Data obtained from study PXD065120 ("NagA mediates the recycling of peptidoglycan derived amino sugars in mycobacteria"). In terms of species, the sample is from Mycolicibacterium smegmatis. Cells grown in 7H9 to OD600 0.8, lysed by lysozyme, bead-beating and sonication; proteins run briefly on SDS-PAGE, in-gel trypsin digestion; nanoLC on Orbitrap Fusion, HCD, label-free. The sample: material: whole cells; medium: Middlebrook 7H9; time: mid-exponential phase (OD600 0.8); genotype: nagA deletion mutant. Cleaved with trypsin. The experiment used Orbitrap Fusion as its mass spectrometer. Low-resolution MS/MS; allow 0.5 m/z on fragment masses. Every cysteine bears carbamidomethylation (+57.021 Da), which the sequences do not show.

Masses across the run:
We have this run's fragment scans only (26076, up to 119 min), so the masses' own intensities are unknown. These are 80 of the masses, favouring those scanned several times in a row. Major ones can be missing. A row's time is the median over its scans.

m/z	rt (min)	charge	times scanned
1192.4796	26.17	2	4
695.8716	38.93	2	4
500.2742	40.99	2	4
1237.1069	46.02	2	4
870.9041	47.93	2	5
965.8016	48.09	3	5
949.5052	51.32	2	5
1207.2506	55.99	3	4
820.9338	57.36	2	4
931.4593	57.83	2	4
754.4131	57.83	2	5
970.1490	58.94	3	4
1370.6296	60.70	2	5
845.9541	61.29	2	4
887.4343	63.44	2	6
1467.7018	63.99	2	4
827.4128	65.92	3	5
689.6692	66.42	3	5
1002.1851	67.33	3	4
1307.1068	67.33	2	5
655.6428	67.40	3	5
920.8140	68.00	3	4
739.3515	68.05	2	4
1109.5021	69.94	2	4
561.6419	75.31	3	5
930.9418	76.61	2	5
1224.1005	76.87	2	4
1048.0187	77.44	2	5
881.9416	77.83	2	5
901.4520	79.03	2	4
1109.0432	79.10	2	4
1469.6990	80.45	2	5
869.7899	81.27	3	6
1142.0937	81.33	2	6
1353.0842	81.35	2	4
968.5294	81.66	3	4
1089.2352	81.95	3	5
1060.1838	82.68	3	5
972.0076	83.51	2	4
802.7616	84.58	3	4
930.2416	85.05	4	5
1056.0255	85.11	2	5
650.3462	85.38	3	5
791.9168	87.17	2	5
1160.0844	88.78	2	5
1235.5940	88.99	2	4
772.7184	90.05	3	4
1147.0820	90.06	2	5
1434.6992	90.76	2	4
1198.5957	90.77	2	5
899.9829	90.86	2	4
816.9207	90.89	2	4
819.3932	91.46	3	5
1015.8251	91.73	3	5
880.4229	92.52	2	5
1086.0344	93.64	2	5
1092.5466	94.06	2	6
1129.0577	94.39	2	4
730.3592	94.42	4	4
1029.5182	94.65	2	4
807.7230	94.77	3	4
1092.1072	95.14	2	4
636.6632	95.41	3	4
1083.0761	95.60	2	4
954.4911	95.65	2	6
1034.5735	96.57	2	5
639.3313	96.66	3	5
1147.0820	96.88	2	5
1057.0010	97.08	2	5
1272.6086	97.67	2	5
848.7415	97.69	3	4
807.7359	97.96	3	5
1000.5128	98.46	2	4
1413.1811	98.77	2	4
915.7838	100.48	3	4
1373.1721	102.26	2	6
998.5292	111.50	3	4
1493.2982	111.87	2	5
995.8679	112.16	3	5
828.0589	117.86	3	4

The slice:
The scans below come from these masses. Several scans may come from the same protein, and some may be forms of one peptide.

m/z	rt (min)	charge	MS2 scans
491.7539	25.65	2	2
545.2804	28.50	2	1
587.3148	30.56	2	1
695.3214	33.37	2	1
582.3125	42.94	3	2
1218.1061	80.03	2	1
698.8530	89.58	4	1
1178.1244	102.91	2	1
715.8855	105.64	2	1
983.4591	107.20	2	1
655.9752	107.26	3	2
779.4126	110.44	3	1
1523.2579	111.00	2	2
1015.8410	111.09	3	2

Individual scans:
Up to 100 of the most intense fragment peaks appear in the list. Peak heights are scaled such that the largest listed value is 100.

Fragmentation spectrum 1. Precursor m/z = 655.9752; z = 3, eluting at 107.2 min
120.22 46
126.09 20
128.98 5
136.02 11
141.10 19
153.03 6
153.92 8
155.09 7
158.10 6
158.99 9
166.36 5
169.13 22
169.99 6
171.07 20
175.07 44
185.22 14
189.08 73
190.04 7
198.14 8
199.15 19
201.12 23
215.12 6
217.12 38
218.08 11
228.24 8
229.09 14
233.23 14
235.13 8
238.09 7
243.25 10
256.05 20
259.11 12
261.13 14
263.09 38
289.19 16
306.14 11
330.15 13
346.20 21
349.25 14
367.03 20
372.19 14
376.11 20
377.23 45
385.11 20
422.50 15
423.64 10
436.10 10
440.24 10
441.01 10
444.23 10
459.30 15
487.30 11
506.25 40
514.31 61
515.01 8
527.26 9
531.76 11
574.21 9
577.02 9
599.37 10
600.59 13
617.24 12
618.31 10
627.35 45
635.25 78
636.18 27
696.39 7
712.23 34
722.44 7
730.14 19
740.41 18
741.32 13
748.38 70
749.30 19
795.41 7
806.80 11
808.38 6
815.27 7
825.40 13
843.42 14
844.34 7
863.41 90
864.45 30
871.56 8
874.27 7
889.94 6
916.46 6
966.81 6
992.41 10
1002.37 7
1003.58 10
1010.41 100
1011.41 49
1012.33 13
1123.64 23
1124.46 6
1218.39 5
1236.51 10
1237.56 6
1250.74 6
Matched peaks: 120.22 (imm. F); 158.10 (y1-NH3); 175.07 (y1); 189.08 (a2); 199.15 (b2-H2O); 217.12 (b2); 289.19 (y2-NH3); 306.14 (y2); 377.23 (y3); 385.11 (b4); 422.50 (b8++); 444.23 (a5); 506.25 (y4); 617.24 (y5-H2O); 635.25 (y5); 636.18 (y5 13C); 712.23 (b7-H2O); 748.38 (y6); 749.30 (y6 13C); 795.41 (b14++); 825.40 (b8-H2O); 843.42 (b8); 844.34 (b8 13C); 863.41 (y7); 864.45 (y7 13C); 1010.41 (y8); 1011.41 (y8 13C); 1123.64 (y9); 1124.46 (y9 13C); 1236.51 (y10); 1237.56 (y10 13C)
Likeliest peptide: SEPASEELLFDIEEAMR, probability 99%

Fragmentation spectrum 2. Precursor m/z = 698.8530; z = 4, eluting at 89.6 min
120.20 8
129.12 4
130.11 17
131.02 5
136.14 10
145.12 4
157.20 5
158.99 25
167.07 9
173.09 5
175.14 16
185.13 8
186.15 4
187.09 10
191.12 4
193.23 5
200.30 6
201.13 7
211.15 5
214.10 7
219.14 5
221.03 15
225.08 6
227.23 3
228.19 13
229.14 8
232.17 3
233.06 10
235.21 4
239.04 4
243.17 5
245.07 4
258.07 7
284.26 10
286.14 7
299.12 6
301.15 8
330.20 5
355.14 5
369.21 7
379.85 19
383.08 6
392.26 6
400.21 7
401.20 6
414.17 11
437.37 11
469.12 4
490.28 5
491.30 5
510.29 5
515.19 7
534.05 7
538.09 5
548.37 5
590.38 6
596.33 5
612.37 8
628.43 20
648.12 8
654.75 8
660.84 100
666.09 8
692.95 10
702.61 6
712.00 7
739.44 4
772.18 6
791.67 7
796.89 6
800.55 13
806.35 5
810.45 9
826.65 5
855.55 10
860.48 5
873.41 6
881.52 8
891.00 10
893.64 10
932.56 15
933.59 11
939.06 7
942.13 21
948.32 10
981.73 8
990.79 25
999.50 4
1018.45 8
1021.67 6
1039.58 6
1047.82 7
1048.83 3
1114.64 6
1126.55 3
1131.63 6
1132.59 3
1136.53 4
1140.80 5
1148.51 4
Matched peaks: 158.99 (imm. W); 175.14 (y1); 228.19 (b2); 379.85 (y6++); 414.17 (b3); 437.37 (y7++); 628.43 (y16+++); 660.84 (y17+++); 800.55 (y14++); 855.55 (y7-H2O); 873.41 (y7); 893.64 (y15++); 942.13 (y16++); 990.79 (y17++)
Likeliest peptide: INWVWNPPWGPDKITDDGREQLR, probability 99%

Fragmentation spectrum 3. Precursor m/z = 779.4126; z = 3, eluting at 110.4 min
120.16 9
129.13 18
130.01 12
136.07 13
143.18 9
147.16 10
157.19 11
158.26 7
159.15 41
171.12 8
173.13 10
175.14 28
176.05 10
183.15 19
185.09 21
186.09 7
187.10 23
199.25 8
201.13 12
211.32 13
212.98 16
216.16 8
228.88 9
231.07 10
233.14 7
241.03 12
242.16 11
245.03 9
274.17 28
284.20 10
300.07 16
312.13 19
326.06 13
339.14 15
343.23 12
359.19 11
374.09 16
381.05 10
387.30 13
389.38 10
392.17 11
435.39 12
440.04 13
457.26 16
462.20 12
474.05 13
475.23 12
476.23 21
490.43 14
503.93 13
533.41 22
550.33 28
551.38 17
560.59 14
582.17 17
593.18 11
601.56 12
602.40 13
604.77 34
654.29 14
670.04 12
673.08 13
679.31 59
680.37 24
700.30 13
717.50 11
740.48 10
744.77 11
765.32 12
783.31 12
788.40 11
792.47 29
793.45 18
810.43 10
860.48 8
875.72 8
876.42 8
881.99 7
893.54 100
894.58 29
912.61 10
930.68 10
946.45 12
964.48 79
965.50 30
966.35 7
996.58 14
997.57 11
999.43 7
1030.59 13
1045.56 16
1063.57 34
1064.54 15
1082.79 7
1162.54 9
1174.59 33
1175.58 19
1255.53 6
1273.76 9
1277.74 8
Matched peaks: 136.07 (imm. Y); 175.14 (y1); 183.15 (a2); 274.17 (y2); 284.20 (a3); 312.13 (b3); 387.30 (y3); 550.33 (y4); 582.17 (y10++); 679.31 (y5); 680.37 (y5 13C); 700.30 (b7); 792.47 (y6); 793.45 (y6 13C); 875.72 (y15++); 876.42 (y7-NH3); 893.54 (y7); 894.58 (y7 13C); 964.48 (y8); 965.50 (y8 13C); 1045.56 (y9-H2O); 1063.57 (y9); 1064.54 (y9 13C); 1174.59 (b11); 1175.58 (b11 13C); 1255.53 (b12-H2O); 1277.74 (y11)
Likeliest peptide: PITSSTLTEEDVVATIEYLVR, probability 90%

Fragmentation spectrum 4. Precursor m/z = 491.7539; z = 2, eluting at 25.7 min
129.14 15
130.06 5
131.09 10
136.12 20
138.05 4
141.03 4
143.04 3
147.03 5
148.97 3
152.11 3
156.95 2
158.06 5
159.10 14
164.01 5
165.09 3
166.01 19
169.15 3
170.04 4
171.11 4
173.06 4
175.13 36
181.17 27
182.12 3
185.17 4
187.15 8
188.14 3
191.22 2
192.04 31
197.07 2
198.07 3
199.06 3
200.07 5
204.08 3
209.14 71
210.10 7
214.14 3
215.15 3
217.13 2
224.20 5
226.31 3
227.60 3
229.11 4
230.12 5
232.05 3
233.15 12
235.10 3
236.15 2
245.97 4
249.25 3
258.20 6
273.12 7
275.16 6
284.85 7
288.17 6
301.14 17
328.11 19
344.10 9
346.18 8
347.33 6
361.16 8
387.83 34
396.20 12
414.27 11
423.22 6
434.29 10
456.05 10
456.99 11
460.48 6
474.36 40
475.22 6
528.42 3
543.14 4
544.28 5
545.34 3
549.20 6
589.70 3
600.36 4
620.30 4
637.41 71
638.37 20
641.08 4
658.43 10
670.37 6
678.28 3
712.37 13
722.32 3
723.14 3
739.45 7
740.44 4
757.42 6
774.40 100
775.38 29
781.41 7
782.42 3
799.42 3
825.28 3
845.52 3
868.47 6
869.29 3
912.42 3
Matched peaks: 136.12 (imm. Y); 159.10 (imm. W); 175.13 (y1); 181.17 (a2); 191.22 (b2-H2O); 209.14 (b2); 328.11 (b3-H2O); 346.18 (b3); 361.16 (y2); 387.83 (y5++); 474.36 (y3); 475.22 (y3 13C); 620.30 (y4-NH3); 637.41 (y4); 638.37 (y4 13C); 757.42 (y5-NH3); 774.40 (y5); 775.38 (y5 13C)
Likeliest peptide: AHHYLWR, probability 99%

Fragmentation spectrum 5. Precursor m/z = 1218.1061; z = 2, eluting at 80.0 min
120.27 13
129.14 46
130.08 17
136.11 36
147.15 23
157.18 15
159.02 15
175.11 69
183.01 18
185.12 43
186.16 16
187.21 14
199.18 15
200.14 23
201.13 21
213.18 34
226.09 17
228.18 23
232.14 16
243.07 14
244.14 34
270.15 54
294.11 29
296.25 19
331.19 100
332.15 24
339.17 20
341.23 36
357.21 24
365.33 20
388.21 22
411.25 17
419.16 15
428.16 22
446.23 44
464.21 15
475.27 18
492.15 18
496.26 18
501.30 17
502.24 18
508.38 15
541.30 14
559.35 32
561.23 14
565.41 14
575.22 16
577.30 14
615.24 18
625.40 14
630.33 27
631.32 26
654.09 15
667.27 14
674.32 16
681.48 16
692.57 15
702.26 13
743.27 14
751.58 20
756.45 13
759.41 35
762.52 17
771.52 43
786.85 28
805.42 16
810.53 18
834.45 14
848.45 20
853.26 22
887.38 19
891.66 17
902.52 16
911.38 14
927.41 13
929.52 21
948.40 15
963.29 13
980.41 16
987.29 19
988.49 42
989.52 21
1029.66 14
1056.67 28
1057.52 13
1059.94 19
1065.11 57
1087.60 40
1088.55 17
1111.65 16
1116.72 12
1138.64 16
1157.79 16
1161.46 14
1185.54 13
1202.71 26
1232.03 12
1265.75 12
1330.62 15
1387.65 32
Matched peaks: 136.11 (imm. Y); 175.11 (y1); 185.12 (a2); 213.18 (b2); 270.15 (b3); 331.19 (y3); 341.23 (a4); 446.23 (y4); 541.30 (y5-H2O); 559.35 (y5); 630.33 (y6); 759.41 (y7); 805.42 (b8); 848.45 (a9); 887.38 (y8); 929.52 (b10-H2O); 988.49 (y9); 989.52 (y9 13C); 1087.60 (y10); 1088.55 (y10 13C); 1185.54 (y11-NH3); 1202.71 (y11); 1330.62 (y12); 1387.65 (y13)
Likeliest peptide: LVGVSGYEAATGQDVTQEAIDGVR, probability 99%

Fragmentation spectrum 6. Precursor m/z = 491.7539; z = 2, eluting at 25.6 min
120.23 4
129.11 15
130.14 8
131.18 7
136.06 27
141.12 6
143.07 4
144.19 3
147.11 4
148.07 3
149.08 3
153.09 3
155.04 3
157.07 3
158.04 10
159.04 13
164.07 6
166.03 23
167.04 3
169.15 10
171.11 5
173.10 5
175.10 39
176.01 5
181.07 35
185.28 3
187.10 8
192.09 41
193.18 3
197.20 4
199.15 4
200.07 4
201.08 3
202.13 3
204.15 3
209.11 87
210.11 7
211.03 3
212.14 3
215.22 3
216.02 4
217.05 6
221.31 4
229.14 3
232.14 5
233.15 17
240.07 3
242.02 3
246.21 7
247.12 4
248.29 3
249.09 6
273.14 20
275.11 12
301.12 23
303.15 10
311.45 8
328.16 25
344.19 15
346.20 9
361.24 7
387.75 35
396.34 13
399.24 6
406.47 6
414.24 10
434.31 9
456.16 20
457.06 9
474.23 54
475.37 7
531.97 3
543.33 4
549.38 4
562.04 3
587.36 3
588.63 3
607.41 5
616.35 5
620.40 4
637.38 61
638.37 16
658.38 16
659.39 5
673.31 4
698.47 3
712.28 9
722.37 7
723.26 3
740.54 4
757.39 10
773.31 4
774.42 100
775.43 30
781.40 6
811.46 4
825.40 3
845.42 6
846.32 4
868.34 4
Same precursor as scan 4 and at about the same time. The peaks in common include scan 4's b2, b3, y1, y2, y3, y4, y5 and y5++.
Matched peaks: 136.06 (imm. Y); 157.07 (y1-H2O); 158.04 (y1-NH3); 159.04 (imm. W); 175.10 (y1); 181.07 (a2); 209.11 (b2); 328.16 (b3-H2O); 344.19 (y2-NH3); 346.20 (b3); 361.24 (y2); 387.75 (y5++); 456.16 (y6++ or y3-H2O); 474.23 (y3); 475.37 (y3 13C); 637.38 (y4); 638.37 (y4 13C); 757.39 (y5-NH3); 774.42 (y5); 775.43 (y5 13C)
Likeliest peptide: AHHYLWR, probability 99%

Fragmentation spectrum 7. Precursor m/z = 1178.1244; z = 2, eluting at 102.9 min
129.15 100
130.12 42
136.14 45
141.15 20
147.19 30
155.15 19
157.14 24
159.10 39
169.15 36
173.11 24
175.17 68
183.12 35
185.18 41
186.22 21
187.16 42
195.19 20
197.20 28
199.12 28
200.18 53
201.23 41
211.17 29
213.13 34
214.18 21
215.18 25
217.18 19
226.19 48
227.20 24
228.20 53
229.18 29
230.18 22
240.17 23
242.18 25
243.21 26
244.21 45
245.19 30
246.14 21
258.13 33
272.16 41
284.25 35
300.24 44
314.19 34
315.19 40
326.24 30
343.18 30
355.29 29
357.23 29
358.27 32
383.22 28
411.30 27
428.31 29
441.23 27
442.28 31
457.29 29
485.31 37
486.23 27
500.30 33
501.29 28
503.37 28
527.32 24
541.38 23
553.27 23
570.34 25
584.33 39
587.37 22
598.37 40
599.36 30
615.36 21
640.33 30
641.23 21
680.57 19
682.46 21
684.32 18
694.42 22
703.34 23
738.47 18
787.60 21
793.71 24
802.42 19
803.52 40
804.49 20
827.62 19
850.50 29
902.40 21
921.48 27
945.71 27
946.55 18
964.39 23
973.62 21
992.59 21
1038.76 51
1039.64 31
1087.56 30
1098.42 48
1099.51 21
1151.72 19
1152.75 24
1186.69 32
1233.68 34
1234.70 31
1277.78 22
Matched peaks: 129.15 (b2); 136.14 (imm. Y); 157.14 (y1-H2O); 175.17 (y1); 315.19 (b4); 428.31 (b5); 457.29 (a6); 485.31 (b6); 503.37 (y5); 570.34 (a7); 598.37 (b7); 640.33 (y6); 803.52 (y7); 804.49 (y7 13C); 902.40 (y8); 973.62 (y9); 1087.56 (y10); 1151.72 (b14-H2O); 1186.69 (y11)
Likeliest peptide: GAGEIGIVGSASAVVNAVYHATGVR, probability 99%

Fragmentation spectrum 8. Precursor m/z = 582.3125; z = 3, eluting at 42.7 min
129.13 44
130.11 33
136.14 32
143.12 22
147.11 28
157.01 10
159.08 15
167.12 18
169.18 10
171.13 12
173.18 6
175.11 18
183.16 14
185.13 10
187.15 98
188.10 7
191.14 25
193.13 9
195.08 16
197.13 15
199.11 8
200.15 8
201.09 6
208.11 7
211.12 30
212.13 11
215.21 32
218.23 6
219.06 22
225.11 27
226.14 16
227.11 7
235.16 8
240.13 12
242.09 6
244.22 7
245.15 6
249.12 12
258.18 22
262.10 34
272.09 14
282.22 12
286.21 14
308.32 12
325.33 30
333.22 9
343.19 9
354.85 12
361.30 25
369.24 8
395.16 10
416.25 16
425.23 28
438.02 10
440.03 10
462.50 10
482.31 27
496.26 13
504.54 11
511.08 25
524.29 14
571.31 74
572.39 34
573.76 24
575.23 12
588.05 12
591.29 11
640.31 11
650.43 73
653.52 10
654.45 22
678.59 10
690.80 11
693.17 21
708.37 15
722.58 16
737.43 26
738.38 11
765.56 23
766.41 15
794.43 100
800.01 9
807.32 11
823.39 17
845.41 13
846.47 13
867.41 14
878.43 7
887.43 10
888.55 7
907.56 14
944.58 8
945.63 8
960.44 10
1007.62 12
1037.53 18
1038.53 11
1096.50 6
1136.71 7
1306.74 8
Matched peaks: 129.13 (y1-H2O); 147.11 (y1); 187.15 (a2); 197.13 (b2-H2O); 215.21 (b2); 244.22 (y2-H2O); 262.10 (y2); 286.21 (y5++); 343.19 (y3-H2O); 354.85 (y6++); 361.30 (y3); 440.03 (y8++); 496.26 (b5); 504.54 (y9++); 571.31 (y5); 572.39 (y5 13C); 588.05 (b11++); 591.29 (b6-H2O); 693.17 (b13++); 708.37 (y6); 722.58 (y13++); 765.56 (y7); 766.41 (y7 13C); 800.01 (b15++); 867.41 (b8); 878.43 (y8); 1007.62 (y9); 1037.53 (b10); 1038.53 (b10 13C); 1136.71 (y10); 1306.74 (y12)
Likeliest peptide: TLSHGIEELGHPLVDK, probability 99%

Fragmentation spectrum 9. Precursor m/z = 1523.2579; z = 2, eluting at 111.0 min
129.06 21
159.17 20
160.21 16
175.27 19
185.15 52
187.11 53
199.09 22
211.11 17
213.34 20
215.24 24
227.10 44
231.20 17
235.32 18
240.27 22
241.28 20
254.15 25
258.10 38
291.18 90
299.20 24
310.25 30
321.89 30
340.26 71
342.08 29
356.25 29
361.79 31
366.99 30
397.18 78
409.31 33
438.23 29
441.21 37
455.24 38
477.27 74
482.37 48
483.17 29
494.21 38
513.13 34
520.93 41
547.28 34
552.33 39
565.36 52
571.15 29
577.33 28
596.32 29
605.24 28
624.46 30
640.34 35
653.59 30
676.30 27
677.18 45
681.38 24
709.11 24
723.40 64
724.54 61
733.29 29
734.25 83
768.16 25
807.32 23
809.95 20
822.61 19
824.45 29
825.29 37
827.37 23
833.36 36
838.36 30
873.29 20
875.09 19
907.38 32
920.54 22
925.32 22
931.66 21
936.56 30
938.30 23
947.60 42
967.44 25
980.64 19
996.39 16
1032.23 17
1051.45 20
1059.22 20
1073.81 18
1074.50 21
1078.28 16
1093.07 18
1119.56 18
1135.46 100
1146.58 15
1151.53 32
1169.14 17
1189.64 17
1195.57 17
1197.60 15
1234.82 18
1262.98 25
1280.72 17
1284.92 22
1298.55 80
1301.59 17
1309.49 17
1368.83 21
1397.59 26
Matched peaks: 129.06 (y1-H2O); 187.11 (a2); 291.18 (y3); 477.27 (y5); 605.24 (y6); 734.25 (y7); 807.32 (b8-H2O); 825.29 (b8); 833.36 (y8); 920.54 (b9-H2O); 1135.46 (y11); 1151.53 (b11); 1298.55 (y12); 1397.59 (y13)
Likeliest peptide: DVVDPELGINVVDLGLVYGMNVEQGESGK, probability 99%

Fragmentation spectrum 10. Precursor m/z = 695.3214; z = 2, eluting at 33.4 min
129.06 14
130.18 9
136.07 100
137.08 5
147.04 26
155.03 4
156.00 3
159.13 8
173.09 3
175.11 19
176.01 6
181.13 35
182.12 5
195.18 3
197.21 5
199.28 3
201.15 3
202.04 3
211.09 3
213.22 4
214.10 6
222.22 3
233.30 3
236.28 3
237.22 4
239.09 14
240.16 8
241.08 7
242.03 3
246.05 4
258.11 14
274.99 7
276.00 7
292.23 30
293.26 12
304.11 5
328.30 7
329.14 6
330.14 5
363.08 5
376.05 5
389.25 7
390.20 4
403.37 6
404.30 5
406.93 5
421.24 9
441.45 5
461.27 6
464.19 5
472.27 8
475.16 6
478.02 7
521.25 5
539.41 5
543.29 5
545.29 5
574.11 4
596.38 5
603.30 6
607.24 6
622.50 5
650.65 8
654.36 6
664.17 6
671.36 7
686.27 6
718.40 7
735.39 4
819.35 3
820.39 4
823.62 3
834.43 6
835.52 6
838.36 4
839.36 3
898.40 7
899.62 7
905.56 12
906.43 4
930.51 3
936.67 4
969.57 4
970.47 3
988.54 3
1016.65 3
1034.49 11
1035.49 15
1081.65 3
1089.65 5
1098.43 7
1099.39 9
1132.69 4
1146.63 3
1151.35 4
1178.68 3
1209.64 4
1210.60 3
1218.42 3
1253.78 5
Matched peaks: 129.06 (y1-H2O); 147.04 (y1); 258.11 (y2-H2O); 274.99 (b2-NH3); 276.00 (y2); 292.23 (b2); 389.25 (y3); 421.24 (b3); 464.19 (a4); 475.16 (b4-NH3); 607.24 (y5); 735.39 (y6); 898.40 (y7); 969.57 (y8); 970.47 (y8 13C); 1098.43 (y9)
Likeliest peptide: YQEAYQAM(+15.99)LEK, probability 99%

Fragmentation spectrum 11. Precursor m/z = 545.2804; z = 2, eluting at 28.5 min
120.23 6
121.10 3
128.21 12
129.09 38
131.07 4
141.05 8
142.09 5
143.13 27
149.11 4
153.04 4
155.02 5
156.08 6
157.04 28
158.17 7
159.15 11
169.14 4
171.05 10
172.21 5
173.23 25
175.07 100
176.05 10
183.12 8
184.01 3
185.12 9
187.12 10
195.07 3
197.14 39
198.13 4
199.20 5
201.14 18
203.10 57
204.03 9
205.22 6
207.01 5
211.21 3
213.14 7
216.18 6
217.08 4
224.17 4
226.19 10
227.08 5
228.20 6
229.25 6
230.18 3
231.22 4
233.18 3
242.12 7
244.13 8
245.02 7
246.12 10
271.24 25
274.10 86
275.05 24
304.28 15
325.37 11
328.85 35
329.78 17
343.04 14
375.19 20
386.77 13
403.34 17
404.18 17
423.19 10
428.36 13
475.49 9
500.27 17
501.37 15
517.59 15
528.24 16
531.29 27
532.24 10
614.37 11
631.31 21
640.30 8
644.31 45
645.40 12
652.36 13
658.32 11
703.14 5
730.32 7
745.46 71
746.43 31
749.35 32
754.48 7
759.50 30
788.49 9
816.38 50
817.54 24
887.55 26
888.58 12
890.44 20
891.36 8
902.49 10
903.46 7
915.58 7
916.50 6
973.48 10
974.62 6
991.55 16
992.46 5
Matched peaks: 157.04 (y1-H2O); 175.07 (y1 or a2); 185.12 (b2-H2O); 203.10 (b2); 246.12 (a3); 274.10 (b3); 304.28 (y2); 403.34 (y3); 531.29 (y4); 532.24 (y4 13C); 644.31 (y5); 645.40 (y5 13C); 745.46 (y6); 746.43 (y6 13C); 816.38 (y7); 817.54 (y7 13C); 887.55 (y8); 888.58 (y8 13C); 915.58 (b9)
Likeliest peptide: SDAATLQVER, probability 99%

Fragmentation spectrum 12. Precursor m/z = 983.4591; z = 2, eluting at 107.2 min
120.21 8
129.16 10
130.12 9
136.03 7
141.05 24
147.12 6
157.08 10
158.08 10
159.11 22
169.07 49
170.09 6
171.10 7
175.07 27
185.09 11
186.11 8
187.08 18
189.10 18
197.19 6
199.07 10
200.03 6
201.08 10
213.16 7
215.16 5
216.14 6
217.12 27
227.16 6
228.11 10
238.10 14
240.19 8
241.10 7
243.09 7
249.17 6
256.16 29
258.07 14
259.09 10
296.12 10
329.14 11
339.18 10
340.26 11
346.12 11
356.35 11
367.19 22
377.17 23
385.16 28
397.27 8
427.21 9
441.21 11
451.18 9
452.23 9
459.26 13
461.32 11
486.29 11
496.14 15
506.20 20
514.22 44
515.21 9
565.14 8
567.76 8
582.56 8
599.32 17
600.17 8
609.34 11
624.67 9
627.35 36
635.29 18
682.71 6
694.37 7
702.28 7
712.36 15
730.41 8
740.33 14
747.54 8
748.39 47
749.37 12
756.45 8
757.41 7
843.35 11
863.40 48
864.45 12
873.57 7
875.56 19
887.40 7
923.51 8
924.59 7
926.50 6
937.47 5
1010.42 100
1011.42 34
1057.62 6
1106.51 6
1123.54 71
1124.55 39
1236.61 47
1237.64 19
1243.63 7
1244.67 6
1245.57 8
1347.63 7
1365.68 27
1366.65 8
Same neutral mass as scan 1, at another charge and at about the same time. Recurring here: that scan's y3, y4, y5, y6, y7, y8, y9 and y10.
Matched peaks: 120.21 (imm. F); 157.08 (y1-H2O); 158.08 (y1-NH3); 175.07 (y1); 189.10 (a2); 199.07 (b2-H2O); 217.12 (b2); 296.12 (b3-H2O); 367.19 (b4-H2O); 377.17 (y3); 385.16 (b4); 506.20 (y4); 635.29 (y5); 702.28 (a7); 712.36 (b7-H2O); 730.41 (b7 or y6-H2O); 748.39 (y6); 749.37 (y6 13C); 843.35 (b8); 863.40 (y7); 864.45 (y7 13C); 875.56 (y15++); 1010.42 (y8); 1011.42 (y8 13C); 1106.51 (y9-NH3); 1123.54 (y9); 1124.55 (y9 13C); 1236.61 (y10); 1237.64 (y10 13C); 1347.63 (y11-H2O); 1365.68 (y11); 1366.65 (y11 13C)
Likeliest peptide: SEPASEELLFDIEEAMR, probability 98%

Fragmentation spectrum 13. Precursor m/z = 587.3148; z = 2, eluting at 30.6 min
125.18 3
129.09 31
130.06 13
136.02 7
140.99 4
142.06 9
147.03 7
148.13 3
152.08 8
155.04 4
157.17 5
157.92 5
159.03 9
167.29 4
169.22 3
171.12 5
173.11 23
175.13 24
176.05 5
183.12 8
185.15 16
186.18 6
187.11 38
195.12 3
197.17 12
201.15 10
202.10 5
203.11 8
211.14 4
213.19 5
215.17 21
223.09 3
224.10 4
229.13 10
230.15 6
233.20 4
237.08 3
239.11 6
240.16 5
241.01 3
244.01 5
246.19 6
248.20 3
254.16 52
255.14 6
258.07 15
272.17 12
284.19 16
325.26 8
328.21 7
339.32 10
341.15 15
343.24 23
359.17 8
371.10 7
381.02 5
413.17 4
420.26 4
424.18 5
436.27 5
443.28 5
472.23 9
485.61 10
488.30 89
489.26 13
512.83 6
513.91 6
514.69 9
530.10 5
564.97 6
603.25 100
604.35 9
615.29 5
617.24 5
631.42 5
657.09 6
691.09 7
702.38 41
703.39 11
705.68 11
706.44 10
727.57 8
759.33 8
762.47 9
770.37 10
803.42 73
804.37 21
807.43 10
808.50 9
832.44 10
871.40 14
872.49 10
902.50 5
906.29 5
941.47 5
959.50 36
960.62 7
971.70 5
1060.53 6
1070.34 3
Matched peaks: 157.17 (y1-H2O); 175.13 (y1); 187.11 (a2); 197.17 (b2-H2O); 215.17 (b2); 229.13 (y2-NH3); 246.19 (y2); 254.16 (b3-H2O); 272.17 (b3); 343.24 (a4); 472.23 (b5); 488.30 (y6); 489.26 (y6 13C); 603.25 (y7); 604.35 (y7 13C); 702.38 (y8); 703.39 (y8 13C); 803.42 (y9); 804.37 (y9 13C); 902.50 (y10); 941.47 (y11-H2O); 959.50 (y11); 960.62 (y11 13C); 1060.53 (y12)
Likeliest peptide: LTGVTVN(+0.98)GGGAAR, probability 95%

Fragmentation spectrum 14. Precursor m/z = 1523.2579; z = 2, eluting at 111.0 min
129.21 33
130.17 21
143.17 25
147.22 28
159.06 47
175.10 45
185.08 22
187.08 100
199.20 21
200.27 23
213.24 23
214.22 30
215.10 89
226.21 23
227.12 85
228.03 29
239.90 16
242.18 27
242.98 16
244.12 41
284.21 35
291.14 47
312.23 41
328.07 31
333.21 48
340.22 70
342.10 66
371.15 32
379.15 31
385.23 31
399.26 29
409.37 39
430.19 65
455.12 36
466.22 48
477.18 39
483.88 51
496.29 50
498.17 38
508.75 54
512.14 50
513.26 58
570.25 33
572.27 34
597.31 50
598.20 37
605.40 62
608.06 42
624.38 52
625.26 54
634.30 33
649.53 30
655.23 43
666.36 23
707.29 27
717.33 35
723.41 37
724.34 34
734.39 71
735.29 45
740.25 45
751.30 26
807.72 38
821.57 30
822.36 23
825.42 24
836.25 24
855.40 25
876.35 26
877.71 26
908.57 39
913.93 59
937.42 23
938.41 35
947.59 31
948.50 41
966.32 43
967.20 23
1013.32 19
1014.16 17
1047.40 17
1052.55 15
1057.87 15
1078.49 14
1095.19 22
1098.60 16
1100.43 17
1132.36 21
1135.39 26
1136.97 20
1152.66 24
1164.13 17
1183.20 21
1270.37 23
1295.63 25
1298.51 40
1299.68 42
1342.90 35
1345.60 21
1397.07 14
Same precursor as scan 9 and at about the same time. Recurring here: scan 9's b8, y3, y5, y6, y7, y11 and y12.
Matched peaks: 147.22 (y1); 187.08 (a2); 215.10 (b2); 291.14 (y3); 477.18 (y5); 605.40 (y6); 655.23 (b6); 734.39 (y7); 825.42 (b8); 938.41 (b9); 947.59 (y9); 1052.55 (b10); 1078.49 (y10); 1135.39 (y11); 1298.51 (y12)
Likeliest peptide: DVVDPELGINVVDLGLVYGMNVEQGESGK, probability 99%

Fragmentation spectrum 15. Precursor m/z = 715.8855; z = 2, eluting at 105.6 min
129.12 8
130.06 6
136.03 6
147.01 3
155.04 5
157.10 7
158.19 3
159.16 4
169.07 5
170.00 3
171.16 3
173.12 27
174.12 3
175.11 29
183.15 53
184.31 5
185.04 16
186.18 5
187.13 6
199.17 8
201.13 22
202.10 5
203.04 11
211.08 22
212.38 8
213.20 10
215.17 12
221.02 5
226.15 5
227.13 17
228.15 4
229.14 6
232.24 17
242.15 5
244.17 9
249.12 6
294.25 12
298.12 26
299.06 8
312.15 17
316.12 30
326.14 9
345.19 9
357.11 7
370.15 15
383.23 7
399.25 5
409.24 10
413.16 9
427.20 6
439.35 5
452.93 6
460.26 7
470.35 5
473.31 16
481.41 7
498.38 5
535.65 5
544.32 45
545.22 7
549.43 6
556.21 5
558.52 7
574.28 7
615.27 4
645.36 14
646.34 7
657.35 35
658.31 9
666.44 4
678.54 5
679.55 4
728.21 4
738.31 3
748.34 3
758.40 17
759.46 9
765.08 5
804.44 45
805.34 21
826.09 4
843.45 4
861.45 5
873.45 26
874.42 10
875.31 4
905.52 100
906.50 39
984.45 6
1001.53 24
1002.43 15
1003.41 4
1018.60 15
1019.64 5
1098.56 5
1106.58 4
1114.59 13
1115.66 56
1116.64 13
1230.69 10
Matched peaks: 157.10 (y1-H2O); 173.12 (a2); 175.11 (y1); 183.15 (b2-H2O); 201.13 (b2); 215.17 (y2-NH3); 232.24 (y2); 298.12 (b3-H2O); 316.12 (b3); 345.19 (y3); 413.16 (b4); 473.31 (y4); 544.32 (y5); 545.22 (y5 13C); 657.35 (y6); 658.31 (y6 13C); 804.44 (y7); 805.34 (y7 13C); 905.52 (y8); 906.50 (y8 13C); 1001.53 (y9-NH3); 1002.43 (y9-NH3 13C); 1018.60 (y9); 1019.64 (y9 13C); 1115.66 (y10); 1116.64 (y10 13C); 1230.69 (y11)
Likeliest peptide: AEDPITFLAQLGR, probability 99%

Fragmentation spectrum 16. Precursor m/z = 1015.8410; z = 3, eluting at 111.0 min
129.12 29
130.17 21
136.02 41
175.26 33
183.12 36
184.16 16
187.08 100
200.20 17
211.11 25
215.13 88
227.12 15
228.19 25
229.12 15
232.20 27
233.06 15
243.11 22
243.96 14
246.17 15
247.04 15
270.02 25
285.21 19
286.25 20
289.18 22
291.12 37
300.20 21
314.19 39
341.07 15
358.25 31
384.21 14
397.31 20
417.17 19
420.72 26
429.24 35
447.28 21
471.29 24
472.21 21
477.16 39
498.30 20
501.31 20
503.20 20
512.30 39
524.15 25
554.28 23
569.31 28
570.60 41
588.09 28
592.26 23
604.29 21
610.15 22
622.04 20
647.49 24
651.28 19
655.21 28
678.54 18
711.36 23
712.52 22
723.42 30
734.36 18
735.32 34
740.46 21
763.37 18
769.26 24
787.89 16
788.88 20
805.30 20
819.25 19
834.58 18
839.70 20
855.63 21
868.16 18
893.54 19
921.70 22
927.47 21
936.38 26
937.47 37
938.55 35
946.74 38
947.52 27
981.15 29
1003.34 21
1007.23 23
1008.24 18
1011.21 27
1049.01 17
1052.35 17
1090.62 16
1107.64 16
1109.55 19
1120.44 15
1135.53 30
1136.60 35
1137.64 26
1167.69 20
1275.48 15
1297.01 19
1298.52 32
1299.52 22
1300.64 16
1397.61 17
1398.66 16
Same neutral mass as scan 9, at another charge and at about the same time. Recurring here: scan 9's y3, y5, y7, y11, y12 and y13.
Matched peaks: 129.12 (y1-H2O); 136.02 (imm. Y); 187.08 (a2); 215.13 (b2); 286.25 (a3); 291.12 (y3); 314.19 (b3); 429.24 (b4); 477.16 (y5); 655.21 (b6); 734.36 (y7); 1052.35 (b10); 1135.53 (y11); 1298.52 (y12); 1299.52 (y12 13C); 1397.61 (y13); 1398.66 (y13 13C)
Likeliest peptide: DVVDPELGINVVDLGLVYGMNVEQGESGK, probability 99%

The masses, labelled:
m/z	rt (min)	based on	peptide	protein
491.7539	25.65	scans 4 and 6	AHHYLWR	Polyphosphate kinase-2-related domain-containing protein (I7FEU6)
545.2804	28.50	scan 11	SDAATLQVER	Polyphosphate kinase-2-related domain-containing protein (I7FEU6)
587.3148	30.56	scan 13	LTGVTVN(+0.98)GGGAAR	NifS-like class-V aminotransferase, probable cysteine desulfurase (I7FFP2)
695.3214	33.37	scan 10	YQEAYQAM(+15.99)LEK	Polyphosphate kinase-2-related domain-containing protein (I7FEU6)
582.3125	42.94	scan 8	TLSHGIEELGHPLVDK	argD
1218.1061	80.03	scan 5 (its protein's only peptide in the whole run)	LVGVSGYEAATGQDVTQEAIDGVR	D-amino acid deaminase (I7GG35) (rests on one peptide)
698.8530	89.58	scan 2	INWVWNPPWGPDKITDDGREQLR	Metal-sulfur cluster biosynthetic enzyme (I7G1B3)
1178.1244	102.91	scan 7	GAGEIGIVGSASAVVNAVYHATGVR	Aldehyde oxidase and xanthine dehydrogenase molybdopterin binding protein (I7FWT1)
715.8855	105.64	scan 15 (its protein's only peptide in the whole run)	AEDPITFLAQLGR	nitric oxide dioxygenase (I7FWV3) (rests on one peptide)
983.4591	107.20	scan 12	SEPASEELLFDIEEAMR	Metal-sulfur cluster biosynthetic enzyme (I7G1B3)
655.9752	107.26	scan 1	SEPASEELLFDIEEAMR	Metal-sulfur cluster biosynthetic enzyme (I7G1B3)
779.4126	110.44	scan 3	PITSSTLTEEDVVATIEYLVR	rpoB
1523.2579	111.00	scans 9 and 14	DVVDPELGINVVDLGLVYGMNVEQGESGK	Metal-sulfur cluster biosynthetic enzyme (I7G1B3)
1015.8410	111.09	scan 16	DVVDPELGINVVDLGLVYGMNVEQGESGK	Metal-sulfur cluster biosynthetic enzyme (I7G1B3)

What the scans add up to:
- Scans 1, 2, 9, 12, 14 and 16: 3 peptides of Metal-sulfur cluster biosynthetic enzyme (MSMEI_3048, I7G1B3). These scans cover residues 2-47 and 85-107 of its 113 residues.
- Scans 4, 6, 10 and 11: 3 peptides of Polyphosphate kinase-2-related domain-containing protein (MSMEI_0893, I7FEU6). These scans cover residues 53-62, 128-134 and 234-244 of its 299 residues.